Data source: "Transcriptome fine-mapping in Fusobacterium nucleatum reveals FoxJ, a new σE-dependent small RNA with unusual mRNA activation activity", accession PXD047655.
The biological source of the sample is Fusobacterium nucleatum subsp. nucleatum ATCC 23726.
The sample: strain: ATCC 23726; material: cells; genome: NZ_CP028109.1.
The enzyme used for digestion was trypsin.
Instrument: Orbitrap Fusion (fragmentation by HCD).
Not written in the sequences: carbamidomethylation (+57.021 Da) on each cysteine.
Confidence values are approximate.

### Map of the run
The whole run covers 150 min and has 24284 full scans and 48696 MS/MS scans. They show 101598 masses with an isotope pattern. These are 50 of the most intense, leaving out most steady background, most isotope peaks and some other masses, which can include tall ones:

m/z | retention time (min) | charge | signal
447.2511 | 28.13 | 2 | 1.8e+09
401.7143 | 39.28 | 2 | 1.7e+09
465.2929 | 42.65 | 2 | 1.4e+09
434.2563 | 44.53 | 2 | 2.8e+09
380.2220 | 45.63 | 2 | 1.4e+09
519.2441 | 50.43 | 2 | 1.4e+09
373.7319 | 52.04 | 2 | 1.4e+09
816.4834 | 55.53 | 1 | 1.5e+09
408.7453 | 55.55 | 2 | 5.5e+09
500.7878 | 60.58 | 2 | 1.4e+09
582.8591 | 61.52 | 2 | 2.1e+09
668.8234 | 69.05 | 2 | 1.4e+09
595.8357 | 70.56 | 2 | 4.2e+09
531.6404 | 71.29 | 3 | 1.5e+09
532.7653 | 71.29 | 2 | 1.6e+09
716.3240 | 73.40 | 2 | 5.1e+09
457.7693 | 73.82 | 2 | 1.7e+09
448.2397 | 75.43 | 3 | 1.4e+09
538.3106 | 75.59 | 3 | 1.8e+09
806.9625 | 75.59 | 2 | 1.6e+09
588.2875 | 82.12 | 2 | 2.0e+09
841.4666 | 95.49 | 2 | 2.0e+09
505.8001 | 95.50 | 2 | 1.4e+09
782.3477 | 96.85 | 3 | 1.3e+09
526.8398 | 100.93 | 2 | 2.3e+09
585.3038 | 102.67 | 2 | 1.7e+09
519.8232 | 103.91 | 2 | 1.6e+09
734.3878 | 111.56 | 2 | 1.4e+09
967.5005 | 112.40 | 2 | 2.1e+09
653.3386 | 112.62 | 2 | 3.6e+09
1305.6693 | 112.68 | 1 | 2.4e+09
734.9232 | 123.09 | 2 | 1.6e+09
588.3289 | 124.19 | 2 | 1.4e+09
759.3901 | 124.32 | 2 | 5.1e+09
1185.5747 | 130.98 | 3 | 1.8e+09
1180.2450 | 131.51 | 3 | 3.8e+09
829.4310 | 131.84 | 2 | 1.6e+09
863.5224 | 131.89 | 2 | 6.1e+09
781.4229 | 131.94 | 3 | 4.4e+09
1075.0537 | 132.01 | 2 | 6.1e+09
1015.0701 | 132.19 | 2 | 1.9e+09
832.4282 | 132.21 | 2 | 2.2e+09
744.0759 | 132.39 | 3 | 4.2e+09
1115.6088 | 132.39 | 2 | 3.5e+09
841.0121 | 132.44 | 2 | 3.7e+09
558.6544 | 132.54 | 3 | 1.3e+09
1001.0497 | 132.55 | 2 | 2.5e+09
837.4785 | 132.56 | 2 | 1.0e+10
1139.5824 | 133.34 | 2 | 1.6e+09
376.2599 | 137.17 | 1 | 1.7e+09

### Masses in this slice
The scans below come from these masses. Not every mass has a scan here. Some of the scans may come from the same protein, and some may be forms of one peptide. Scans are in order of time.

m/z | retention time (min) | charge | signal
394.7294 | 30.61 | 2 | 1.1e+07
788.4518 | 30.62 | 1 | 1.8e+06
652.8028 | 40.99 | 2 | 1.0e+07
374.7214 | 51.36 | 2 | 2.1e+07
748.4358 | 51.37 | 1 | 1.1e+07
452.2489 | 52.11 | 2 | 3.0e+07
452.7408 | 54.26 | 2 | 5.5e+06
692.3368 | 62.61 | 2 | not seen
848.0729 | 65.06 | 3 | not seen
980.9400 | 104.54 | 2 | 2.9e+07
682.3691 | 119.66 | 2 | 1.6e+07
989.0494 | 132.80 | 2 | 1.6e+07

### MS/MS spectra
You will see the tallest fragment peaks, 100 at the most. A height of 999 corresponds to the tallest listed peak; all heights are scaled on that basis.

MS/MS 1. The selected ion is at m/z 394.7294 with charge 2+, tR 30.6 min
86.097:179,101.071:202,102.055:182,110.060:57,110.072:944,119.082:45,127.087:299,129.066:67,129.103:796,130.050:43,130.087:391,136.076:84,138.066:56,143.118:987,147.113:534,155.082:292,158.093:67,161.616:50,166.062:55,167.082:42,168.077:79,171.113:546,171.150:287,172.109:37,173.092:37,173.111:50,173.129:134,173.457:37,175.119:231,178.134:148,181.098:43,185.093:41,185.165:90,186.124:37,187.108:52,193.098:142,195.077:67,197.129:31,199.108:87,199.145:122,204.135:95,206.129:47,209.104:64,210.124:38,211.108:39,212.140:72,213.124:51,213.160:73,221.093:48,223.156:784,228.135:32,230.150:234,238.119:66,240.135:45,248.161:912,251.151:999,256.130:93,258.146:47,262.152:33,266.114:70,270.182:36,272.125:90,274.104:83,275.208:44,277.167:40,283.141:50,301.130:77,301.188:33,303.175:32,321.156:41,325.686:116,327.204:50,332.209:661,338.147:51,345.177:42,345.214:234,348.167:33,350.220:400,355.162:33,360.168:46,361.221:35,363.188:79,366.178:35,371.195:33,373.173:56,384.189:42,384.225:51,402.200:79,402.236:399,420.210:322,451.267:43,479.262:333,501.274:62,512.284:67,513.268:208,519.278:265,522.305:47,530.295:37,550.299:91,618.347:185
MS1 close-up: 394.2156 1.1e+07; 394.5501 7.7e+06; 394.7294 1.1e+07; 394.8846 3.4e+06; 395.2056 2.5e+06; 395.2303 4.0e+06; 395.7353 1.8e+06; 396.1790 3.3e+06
Top candidate: AVVVGDTK
Confidence: 0.99
Other possibilities: none in contention
From: Serine-type D-Ala-D-Ala carboxypeptidase (dac, D5RE18)
Peak labels: [(129.103, "y(1)-H2O+"), (130.087, "y(1)-NH3+"), (143.118, "a(2)+"), (147.113, "y(1)+"), (171.113, "b(2)+"), (230.150, "y(2)-H2O+"), (248.161, "y(2)+"), (270.182, "b(3)+"), (272.125, "internal VGD"), (274.104, "internal GDT"), (345.177, "y(3)-H2O+"), (363.188, "y(3)+"), (371.195, "internal VVGD"), (373.173, "internal VGDT"), (402.200, "y(4)-H2O+"), (420.210, "y(4)+"), (519.278, "y(5)+"), (618.347, "y(6)+")]

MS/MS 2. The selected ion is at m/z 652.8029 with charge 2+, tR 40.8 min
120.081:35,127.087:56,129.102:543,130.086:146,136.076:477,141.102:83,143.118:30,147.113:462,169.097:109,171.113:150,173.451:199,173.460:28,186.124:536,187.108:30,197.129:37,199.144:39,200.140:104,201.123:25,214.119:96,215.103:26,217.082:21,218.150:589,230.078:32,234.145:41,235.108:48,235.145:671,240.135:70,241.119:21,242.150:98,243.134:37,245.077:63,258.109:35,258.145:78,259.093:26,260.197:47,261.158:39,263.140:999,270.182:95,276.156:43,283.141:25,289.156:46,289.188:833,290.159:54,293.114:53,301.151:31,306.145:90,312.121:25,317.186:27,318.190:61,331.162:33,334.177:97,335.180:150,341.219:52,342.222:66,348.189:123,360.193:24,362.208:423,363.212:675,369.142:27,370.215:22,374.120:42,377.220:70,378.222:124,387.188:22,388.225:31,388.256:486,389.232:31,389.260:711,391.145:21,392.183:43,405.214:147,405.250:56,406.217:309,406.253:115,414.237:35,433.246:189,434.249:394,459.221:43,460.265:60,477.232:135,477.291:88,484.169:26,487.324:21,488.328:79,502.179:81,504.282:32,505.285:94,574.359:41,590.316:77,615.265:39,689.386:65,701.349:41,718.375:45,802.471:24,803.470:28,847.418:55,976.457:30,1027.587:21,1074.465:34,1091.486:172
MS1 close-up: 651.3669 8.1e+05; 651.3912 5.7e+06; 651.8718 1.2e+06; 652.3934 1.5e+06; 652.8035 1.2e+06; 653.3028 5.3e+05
Top candidate: NVDEEQIENSK
Confidence: 0.99
Other possibilities: none in contention
From: Serine-type D-Ala-D-Ala carboxypeptidase (dac, D5RE18)
Peak labels: [(129.102, "y(1)-H2O+"), (130.086, "y(1)-NH3+"), (147.113, "y(1)+"), (186.124, "a(2)+"), (214.119, "b(2)+"), (234.145, "y(2)+"), (301.151, "a(3)+"), (312.121, "b(3)-NH3+"), (331.162, "y(3)-NH3+"), (348.189, "y(3)+"), (459.221, "y(4)-H2O+"), (477.232, "y(4)+"), (590.316, "y(5)+"), (701.349, "y(6)-NH3+"), (718.375, "y(6)+"), (847.418, "y(7)+"), (976.457, "y(8)+"), (1074.465, "y(9)-NH3+"), (1091.486, "y(9)+")]

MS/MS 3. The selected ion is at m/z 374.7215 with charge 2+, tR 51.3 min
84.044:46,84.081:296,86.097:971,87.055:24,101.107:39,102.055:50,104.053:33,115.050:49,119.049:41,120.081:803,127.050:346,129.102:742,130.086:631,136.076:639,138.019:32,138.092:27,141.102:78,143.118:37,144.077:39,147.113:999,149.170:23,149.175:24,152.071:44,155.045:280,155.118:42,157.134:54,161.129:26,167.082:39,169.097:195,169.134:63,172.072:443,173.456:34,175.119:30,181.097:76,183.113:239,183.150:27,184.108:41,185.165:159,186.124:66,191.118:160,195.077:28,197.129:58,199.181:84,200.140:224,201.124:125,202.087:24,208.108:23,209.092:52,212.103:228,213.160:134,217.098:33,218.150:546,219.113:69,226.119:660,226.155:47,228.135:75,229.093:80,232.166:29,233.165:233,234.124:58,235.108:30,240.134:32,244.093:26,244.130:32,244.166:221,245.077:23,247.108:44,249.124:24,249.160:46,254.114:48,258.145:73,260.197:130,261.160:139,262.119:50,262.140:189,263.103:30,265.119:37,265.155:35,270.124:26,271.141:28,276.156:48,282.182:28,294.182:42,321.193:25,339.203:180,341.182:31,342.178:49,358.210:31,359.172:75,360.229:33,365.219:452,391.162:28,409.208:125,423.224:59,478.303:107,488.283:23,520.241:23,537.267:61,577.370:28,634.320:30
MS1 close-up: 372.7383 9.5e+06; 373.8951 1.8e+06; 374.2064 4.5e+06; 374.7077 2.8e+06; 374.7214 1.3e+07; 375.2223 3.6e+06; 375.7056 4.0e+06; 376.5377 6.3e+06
Top candidate: GNVIFAK
Confidence: 0.95
Other possibilities: none in contention
From: Serine-type D-Ala-D-Ala carboxypeptidase (dac, D5RE18)
Peak labels: [(84.081, "Imm-K-NH3"), (86.097, "Imm-L/I"), (87.055, "Imm-N"), (101.107, "Imm-K"), (120.081, "Imm-F"), (129.102, "y(1)-H2O+"), (130.086, "y(1)-NH3+"), (144.077, "a(2)+"), (147.113, "y(1)+"), (155.045, "b(2)-NH3+"), (172.072, "b(2)+"), (185.165, "internal VI-CO"), (191.118, "internal FA-CO"), (200.140, "y(2)-H2O+"), (201.124, "y(2)-NH3+"), (213.160, "internal VI"), (218.150, "y(2)+"), (219.113, "internal FA"), (233.165, "internal IF-CO"), (254.114, "b(3)-NH3+"), (261.160, "internal IF"), (271.141, "b(3)+"), (360.229, "internal VIF"), (365.219, "y(3)+"), (478.303, "y(4)+"), (577.370, "y(5)+")]

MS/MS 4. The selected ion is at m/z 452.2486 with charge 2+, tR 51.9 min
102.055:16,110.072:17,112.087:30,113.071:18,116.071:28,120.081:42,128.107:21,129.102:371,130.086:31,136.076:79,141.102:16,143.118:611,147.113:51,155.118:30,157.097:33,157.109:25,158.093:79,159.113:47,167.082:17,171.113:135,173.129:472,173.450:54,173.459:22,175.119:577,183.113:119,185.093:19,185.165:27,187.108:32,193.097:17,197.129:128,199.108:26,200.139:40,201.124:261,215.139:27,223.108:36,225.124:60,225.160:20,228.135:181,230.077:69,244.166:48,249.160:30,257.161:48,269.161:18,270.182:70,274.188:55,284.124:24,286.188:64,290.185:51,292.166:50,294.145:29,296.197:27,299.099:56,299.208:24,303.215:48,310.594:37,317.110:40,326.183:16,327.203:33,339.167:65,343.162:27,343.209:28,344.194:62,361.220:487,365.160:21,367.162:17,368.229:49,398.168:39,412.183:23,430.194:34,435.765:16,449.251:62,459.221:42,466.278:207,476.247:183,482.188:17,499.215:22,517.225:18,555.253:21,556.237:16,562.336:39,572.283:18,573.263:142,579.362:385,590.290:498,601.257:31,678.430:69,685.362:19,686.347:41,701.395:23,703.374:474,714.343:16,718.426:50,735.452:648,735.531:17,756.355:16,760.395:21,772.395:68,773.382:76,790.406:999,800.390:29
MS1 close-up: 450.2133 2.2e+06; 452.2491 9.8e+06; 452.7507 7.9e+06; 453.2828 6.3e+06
Top candidate: ISLNDSVR
Confidence: 0.99
Other possibilities: none in contention
From: Serine-type D-Ala-D-Ala carboxypeptidase (dac, D5RE18)
Peak labels: [(112.087, "Imm-R-NH3"), (157.109, "y(1)-H2O+"), (158.093, "y(1)-NH3+"), (159.113, "internal SV-CO"), (173.129, "a(2)+"), (175.119, "y(1)+"), (183.113, "b(2)-H2O+"), (187.108, "internal SV"), (200.139, "internal LN-CO"), (201.124, "b(2)+"), (228.135, "internal LN"), (230.077, "internal ND"), (257.161, "y(2)-NH3+"), (274.188, "y(2)+"), (296.197, "b(3)-H2O+"), (299.099, "internal NDS-H2O"), (317.110, "internal NDS"), (343.162, "internal LND"), (343.209, "y(3)-H2O+"), (344.194, "y(3)-NH3+"), (361.220, "y(3)+"), (430.194, "internal SLND"), (459.221, "y(4)-NH3+"), (476.247, "y(4)+"), (572.283, "y(5)-H2O+"), (573.263, "y(5)-NH3+"), (590.290, "y(5)+"), (685.362, "y(6)-H2O+"), (686.347, "y(6)-NH3+"), (703.374, "y(6)+"), (772.395, "y(7)-H2O+"), (773.382, "y(7)-NH3+"), (790.406, "y(7)+")]

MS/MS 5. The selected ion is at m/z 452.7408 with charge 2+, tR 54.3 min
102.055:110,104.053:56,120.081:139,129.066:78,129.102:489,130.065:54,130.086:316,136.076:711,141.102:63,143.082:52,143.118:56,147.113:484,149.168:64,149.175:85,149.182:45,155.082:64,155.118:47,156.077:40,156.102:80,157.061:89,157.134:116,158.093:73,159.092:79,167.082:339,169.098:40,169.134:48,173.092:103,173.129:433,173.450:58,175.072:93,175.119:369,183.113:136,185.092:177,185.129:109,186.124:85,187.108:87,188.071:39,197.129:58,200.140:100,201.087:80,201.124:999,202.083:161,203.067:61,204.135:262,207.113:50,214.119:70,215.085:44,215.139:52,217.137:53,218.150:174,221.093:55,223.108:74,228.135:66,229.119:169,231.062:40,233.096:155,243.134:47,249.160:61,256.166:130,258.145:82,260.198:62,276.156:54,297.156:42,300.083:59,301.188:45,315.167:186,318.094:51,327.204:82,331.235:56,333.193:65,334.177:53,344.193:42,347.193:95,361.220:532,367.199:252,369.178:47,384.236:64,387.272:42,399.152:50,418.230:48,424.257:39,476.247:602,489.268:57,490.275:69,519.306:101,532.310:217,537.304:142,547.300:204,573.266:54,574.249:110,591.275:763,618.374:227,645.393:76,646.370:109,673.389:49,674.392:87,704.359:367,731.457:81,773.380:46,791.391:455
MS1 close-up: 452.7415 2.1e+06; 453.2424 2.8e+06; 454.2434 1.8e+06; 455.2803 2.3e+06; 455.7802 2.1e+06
Relative to scan 4, this peptide measures about 0.98 Da heavier. Recurring here: that scan's b(2)+, y(1)+, y(3)+ and y(4)+. Moved by the same mass: scan 4's y(5)+ to 591.275, y(6)+ to 704.359, y(7)+ to 791.391.
Top candidate: ISLN(+0.98)DSVR
Confidence: 0.99
Other possibilities: none in contention
From: Serine-type D-Ala-D-Ala carboxypeptidase (dac, D5RE18)
Peak labels: [(158.093, "y(1)-NH3+"), (173.129, "a(2)+"), (175.119, "y(1)+"), (183.113, "b(2)-H2O+"), (201.124, "b(2)+"), (300.083, "internal N(+0.98)DS-H2O"), (318.094, "internal N(+0.98)DS"), (344.193, "y(3)-NH3+"), (361.220, "y(3)+"), (476.247, "y(4)+"), (573.266, "y(5)-H2O+"), (574.249, "y(5)-NH3+"), (591.275, "y(5)+"), (704.359, "y(6)+"), (773.380, "y(7)-H2O+"), (791.391, "y(7)+")]

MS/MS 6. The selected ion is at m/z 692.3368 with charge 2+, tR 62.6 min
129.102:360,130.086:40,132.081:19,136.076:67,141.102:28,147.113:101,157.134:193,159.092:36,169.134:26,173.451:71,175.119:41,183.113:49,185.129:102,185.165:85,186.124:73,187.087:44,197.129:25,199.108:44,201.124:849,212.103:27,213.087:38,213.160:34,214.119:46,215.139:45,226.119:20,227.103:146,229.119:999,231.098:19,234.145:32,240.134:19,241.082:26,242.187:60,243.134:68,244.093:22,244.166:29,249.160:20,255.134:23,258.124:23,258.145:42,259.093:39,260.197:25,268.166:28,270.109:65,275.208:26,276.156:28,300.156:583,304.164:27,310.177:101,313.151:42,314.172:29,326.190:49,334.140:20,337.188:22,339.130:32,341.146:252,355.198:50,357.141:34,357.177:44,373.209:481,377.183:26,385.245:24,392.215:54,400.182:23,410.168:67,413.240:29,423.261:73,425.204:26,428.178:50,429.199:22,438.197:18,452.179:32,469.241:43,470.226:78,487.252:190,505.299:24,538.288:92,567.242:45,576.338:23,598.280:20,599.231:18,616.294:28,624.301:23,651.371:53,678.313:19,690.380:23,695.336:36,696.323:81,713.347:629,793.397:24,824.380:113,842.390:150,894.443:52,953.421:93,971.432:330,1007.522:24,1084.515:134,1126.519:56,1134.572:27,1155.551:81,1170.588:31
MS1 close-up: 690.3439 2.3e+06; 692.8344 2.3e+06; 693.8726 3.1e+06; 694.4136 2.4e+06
Top candidate: DLAIEEPENPEK
Confidence: 0.99
Other possibilities: none in contention
From: Serine-type D-Ala-D-Ala carboxypeptidase (dac, D5RE18)
Peak labels: [(129.102, "y(1)-H2O+"), (130.086, "y(1)-NH3+"), (147.113, "y(1)+"), (157.134, "internal LA-CO"), (185.129, "internal LA"), (199.108, "internal EP-CO"), (201.124, "a(2)+"), (212.103, "internal NP"), (215.139, "internal IE-CO"), (227.103, "internal EP"), (229.119, "b(2)+"), (231.098, "internal EE-CO"), (241.082, "internal EE-H2O"), (243.134, "internal IE"), (244.093, "internal EN"), (258.145, "y(2)-H2O+"), (259.093, "internal EE"), (276.156, "y(2)+"), (300.156, "b(3)+"), (314.172, "internal AIE"), (341.146, "internal PEN"), (355.198, "y(3)-H2O+"), (357.177, "y(6)++"), (373.209, "y(3)+"), (385.245, "a(4)+"), (413.240, "b(4)+"), (438.197, "internal PENP"), (469.241, "y(4)-H2O+"), (470.226, "y(4)-NH3+"), (487.252, "y(4)+"), (567.242, "internal PENPE"), (598.280, "y(5)-H2O+"), (616.294, "y(5)+"), (695.336, "y(6)-H2O+"), (696.323, "y(6)-NH3+"), (713.347, "y(6)+"), (824.380, "y(7)-H2O+"), (842.390, "y(7)+"), (953.421, "y(8)-H2O+"), (971.432, "y(8)+"), (1084.515, "y(9)+"), (1155.551, "y(10)+")]

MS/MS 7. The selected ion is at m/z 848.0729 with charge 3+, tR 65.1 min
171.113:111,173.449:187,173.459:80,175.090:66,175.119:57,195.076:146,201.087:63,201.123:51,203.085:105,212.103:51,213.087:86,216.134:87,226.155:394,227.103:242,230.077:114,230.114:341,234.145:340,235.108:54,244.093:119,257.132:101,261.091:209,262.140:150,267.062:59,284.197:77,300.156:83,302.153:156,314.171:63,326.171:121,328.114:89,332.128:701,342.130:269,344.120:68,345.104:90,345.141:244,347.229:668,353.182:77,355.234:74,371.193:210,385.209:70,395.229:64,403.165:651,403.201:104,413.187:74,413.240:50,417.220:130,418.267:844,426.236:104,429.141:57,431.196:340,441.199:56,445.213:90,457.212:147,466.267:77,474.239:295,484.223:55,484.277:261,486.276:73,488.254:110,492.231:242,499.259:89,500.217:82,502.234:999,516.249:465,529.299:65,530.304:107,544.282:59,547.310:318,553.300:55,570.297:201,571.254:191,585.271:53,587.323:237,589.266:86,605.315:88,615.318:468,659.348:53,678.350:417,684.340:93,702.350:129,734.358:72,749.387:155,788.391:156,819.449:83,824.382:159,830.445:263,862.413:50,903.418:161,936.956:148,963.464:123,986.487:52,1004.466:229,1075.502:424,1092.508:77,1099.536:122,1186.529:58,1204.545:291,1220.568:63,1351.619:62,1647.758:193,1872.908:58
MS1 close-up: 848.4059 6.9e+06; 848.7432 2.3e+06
Top candidate: TQDPEVPKPAMQQETQEITEDK
Confidence: 0.90
Other possibilities: none in contention
From: Serine-type D-Ala-D-Ala carboxypeptidase (dac, D5RE18)
Peak labels: [(212.103, "b(2)-H2O+"), (213.087, "b(2)-NH3+"), (230.114, "b(2)+"), (262.140, "y(2)+"), (328.114, "b(3)-NH3+"), (345.141, "b(3)+"), (492.231, "y(4)+"), (605.315, "y(5)+"), (734.358, "y(6)+"), (824.382, "y(14)++"), (862.413, "y(7)+"), (936.956, "y(16)++"), (963.464, "y(8)+"), (986.487, "y(17)++"), (1092.508, "y(9)+"), (1099.536, "y(19)++"), (1220.568, "y(10)+"), (1647.758, "y(14)+"), (1872.908, "y(16)+")]

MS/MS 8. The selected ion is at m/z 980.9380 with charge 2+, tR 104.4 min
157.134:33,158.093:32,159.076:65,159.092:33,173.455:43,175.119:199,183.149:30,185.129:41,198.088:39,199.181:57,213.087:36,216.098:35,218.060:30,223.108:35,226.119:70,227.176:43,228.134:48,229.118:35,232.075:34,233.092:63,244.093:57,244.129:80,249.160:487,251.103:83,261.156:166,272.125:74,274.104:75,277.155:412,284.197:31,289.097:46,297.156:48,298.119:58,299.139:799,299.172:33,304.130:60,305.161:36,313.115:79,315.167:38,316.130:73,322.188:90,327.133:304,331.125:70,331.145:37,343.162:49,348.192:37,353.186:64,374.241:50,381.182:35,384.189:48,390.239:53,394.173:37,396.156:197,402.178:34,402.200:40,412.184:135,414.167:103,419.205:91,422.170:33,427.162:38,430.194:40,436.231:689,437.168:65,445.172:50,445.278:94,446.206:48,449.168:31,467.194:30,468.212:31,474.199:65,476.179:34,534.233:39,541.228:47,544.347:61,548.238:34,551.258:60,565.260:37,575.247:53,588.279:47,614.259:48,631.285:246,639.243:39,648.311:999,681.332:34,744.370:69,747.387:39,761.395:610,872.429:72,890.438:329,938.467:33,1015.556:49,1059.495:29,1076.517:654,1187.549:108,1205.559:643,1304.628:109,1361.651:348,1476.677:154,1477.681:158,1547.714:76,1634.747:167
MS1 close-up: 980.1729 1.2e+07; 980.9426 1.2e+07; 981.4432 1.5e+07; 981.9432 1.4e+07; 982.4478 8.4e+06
Top candidate: YYSADGVEWELPDNFR
Confidence: 0.99
Other possibilities: none in contention
From: Serine-type D-Ala-D-Ala carboxypeptidase (dac, D5RE18)
Peak labels: [(158.093, "y(1)-NH3+"), (159.076, "internal SA"), (159.092, "Imm-W"), (175.119, "y(1)+"), (213.087, "internal PD"), (223.108, "internal YS-CO"), (229.118, "internal VE"), (233.092, "internal YS-H2O"), (244.093, "internal ADG"), (251.103, "internal YS"), (272.125, "internal DGV"), (274.104, "internal SAD"), (298.119, "internal EW-H2O"), (299.139, "a(2)+"), (305.161, "y(2)-NH3+"), (316.130, "internal EW"), (322.188, "y(2)+"), (327.133, "b(2)+"), (331.125, "internal SADG"), (343.162, "internal ADGV"), (396.156, "b(3)-H2O+"), (414.167, "b(3)+"), (419.205, "y(3)-NH3+"), (427.162, "internal EWE-H2O"), (436.231, "y(3)+"), (437.168, "internal YSAD"), (445.172, "internal EWE"), (467.194, "b(4)-H2O+"), (474.199, "internal PDNF"), (534.233, "y(4)-NH3+"), (551.258, "y(4)+"), (631.285, "y(5)-NH3+"), (639.243, "b(6)-H2O+"), (648.311, "y(5)+"), (681.332, "y(11)++"), (744.370, "y(6)-NH3+"), (761.395, "y(6)+"), (872.429, "y(7)-H2O+"), (890.438, "y(7)+"), (1059.495, "y(8)-NH3+"), (1076.517, "y(8)+"), (1187.549, "y(9)-H2O+"), (1205.559, "y(9)+"), (1304.628, "y(10)+"), (1361.651, "y(11)+"), (1476.677, "y(12)+"), (1477.681, "y(12)+ M+1"), (1547.714, "y(13)+"), (1634.747, "y(14)+")]
Probable co-eluting peptide: LYIACGISGATQHVSGIMGSNYIVAINK, charge 3, m/z 979.84; its peaks: y(2)+ 261.156, b(2)+ 277.155, y(3)+ 374.241, b(3)+ 390.239, y(4)+ 445.278, y(5)+ 544.347

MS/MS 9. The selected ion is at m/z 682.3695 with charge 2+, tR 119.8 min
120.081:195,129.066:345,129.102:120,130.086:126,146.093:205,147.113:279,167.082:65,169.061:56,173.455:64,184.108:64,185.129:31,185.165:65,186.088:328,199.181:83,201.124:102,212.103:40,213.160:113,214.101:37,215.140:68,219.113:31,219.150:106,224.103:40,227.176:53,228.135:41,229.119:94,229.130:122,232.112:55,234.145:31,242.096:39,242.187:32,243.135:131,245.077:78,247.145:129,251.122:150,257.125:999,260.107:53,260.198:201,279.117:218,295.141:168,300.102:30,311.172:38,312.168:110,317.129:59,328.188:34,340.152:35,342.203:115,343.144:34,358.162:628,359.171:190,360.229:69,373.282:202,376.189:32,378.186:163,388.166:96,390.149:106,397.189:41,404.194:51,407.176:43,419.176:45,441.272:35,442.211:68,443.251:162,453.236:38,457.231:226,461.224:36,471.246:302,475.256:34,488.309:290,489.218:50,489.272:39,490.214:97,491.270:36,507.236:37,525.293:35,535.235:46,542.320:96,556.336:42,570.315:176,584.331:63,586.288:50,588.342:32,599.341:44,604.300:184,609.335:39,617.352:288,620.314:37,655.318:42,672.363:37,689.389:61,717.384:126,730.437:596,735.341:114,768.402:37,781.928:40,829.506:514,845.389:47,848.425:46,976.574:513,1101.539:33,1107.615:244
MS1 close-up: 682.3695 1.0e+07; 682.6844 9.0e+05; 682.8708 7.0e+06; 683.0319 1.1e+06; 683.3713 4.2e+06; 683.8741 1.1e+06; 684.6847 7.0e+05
Top candidate: AGQMFVLEDLIK
Confidence: 0.99
Other possibilities: none in contention
From: Serine-type D-Ala-D-Ala carboxypeptidase (dac, D5RE18)
Peak labels: [(120.081, "Imm-F"), (129.066, "b(2)+"), (129.102, "y(1)-H2O+"), (130.086, "y(1)-NH3+"), (147.113, "y(1)+"), (185.165, "internal VL-CO"), (186.088, "internal GQ"), (199.181, "internal LI-CO"), (201.124, "internal DL-CO"), (213.160, "internal VL"), (215.140, "internal LE-CO"), (219.150, "internal FV-CO"), (227.176, "internal LI"), (229.119, "internal DL"), (229.130, "a(3)+"), (232.112, "internal QM-CO"), (242.187, "y(2)-H2O+"), (243.135, "internal LE"), (245.077, "internal ED"), (247.145, "internal FV"), (251.122, "internal MF-CO"), (257.125, "b(3)+"), (260.107, "internal QM"), (260.198, "y(2)+"), (279.117, "internal MF"), (317.129, "internal GQM"), (340.152, "internal LED-H2O"), (342.203, "internal VLE"), (358.162, "internal LED"), (360.229, "internal FVL"), (373.282, "y(3)+"), (378.186, "internal MFV"), (388.166, "b(4)+"), (407.176, "internal QMF"), (457.231, "internal VLED"), (471.246, "internal LEDL"), (488.309, "y(4)+"), (489.272, "internal FVLE"), (491.270, "internal MFVL"), (535.235, "b(5)+"), (599.341, "y(5)-H2O+"), (609.335, "y(10)-H2O++"), (617.352, "y(5)+"), (730.437, "y(6)+"), (829.506, "y(7)+"), (976.574, "y(8)+"), (1107.615, "y(9)+")]

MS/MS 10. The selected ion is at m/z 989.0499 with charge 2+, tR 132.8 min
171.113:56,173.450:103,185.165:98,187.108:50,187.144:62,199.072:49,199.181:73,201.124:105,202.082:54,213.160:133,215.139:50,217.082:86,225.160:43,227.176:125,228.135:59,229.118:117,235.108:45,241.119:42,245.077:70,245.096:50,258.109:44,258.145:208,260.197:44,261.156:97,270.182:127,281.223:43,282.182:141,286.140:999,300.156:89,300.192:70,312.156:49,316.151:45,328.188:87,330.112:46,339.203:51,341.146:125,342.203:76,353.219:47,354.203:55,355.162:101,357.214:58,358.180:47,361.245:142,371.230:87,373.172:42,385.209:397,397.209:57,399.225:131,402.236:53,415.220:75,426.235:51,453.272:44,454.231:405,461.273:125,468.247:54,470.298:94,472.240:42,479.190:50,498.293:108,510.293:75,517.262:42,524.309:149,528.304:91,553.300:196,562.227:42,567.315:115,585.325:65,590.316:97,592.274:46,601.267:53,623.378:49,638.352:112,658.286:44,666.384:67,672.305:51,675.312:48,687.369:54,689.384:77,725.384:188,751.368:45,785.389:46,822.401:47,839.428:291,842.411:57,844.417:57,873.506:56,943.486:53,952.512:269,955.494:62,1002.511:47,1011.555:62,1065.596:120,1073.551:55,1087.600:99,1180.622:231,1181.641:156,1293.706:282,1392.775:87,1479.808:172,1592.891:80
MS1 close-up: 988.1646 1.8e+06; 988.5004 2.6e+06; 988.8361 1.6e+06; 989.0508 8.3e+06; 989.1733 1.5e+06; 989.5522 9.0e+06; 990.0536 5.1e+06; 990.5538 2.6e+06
Top candidate: DGIVLSVLDILNSNYTIK
Confidence: 0.99
Other possibilities: none in contention
From: Serine-type D-Ala-D-Ala carboxypeptidase (dac, D5RE18)
Peak labels: [(171.113, "internal GI"), (185.165, "internal IV-CO"), (187.108, "internal SV"), (187.144, "internal TI-CO"), (199.181, "internal IL-CO"), (201.124, "internal LS"), (202.082, "internal NS"), (213.160, "internal IV"), (215.139, "internal TI"), (227.176, "internal IL"), (228.135, "internal LN"), (229.118, "internal LD"), (258.145, "a(3)+"), (260.197, "y(2)+"), (282.182, "internal VLS-H2O"), (286.140, "b(3)+"), (300.192, "internal VLS"), (328.188, "internal VLD"), (342.203, "internal LDI"), (357.214, "a(4)+"), (361.245, "y(3)+"), (385.209, "b(4)+"), (415.220, "internal SVLD"), (470.298, "a(5)+"), (479.190, "internal NSNY"), (498.293, "b(5)+"), (524.309, "y(4)+"), (567.315, "b(6)-H2O+"), (585.325, "b(6)+"), (638.352, "y(5)+"), (666.384, "b(7)-H2O+"), (725.384, "y(6)+"), (822.401, "y(7)-NH3+"), (839.428, "y(7)+"), (952.512, "y(8)+"), (1065.596, "y(9)+"), (1180.622, "y(10)+"), (1293.706, "y(11)+"), (1392.775, "y(12)+"), (1479.808, "y(13)+"), (1592.891, "y(14)+")]
Probable co-eluting peptide: VGLTSSANNVNLDEMDTLVDALVESLNK, charge 3, m/z 987.83; its peaks: y(2)+ 261.156, b(3)+ 270.182, b(4)+ 371.230, y(4)+ 461.273, y(5)+ 590.316, y(6)+ 689.384, b(9)+ 844.417, y(8)+ 873.506, b(10)+ 943.486, y(10)+ 1087.600

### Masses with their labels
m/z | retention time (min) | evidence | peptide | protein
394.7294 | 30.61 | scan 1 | AVVVGDTK | dac
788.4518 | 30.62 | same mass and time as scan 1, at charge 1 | AVVVGDTK | dac
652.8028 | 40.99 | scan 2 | NVDEEQIENSK | dac
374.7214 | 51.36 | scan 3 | GNVIFAK | dac
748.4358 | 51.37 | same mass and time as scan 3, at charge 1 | GNVIFAK | dac
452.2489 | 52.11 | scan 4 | ISLNDSVR | dac
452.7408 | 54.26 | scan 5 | ISLN(+0.98)DSVR | dac
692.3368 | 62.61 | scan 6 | DLAIEEPENPEK | dac
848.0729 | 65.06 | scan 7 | TQDPEVPKPAMQQETQEITEDK | dac
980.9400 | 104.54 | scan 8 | YYSADGVEWELPDNFR | dac
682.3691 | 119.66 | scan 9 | AGQMFVLEDLIK | dac
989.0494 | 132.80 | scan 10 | DGIVLSVLDILNSNYTIK | dac

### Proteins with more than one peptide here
- Scans 1, 2, 3, 4, 5, 6, 7, 8, 9 and 10: 9 peptides of Serine-type D-Ala-D-Ala carboxypeptidase (dac, D5RE18). These scans cover residues 46-78, 133-144, 154-184, 213-220, 237-248 and 399-416 of its 423 residues.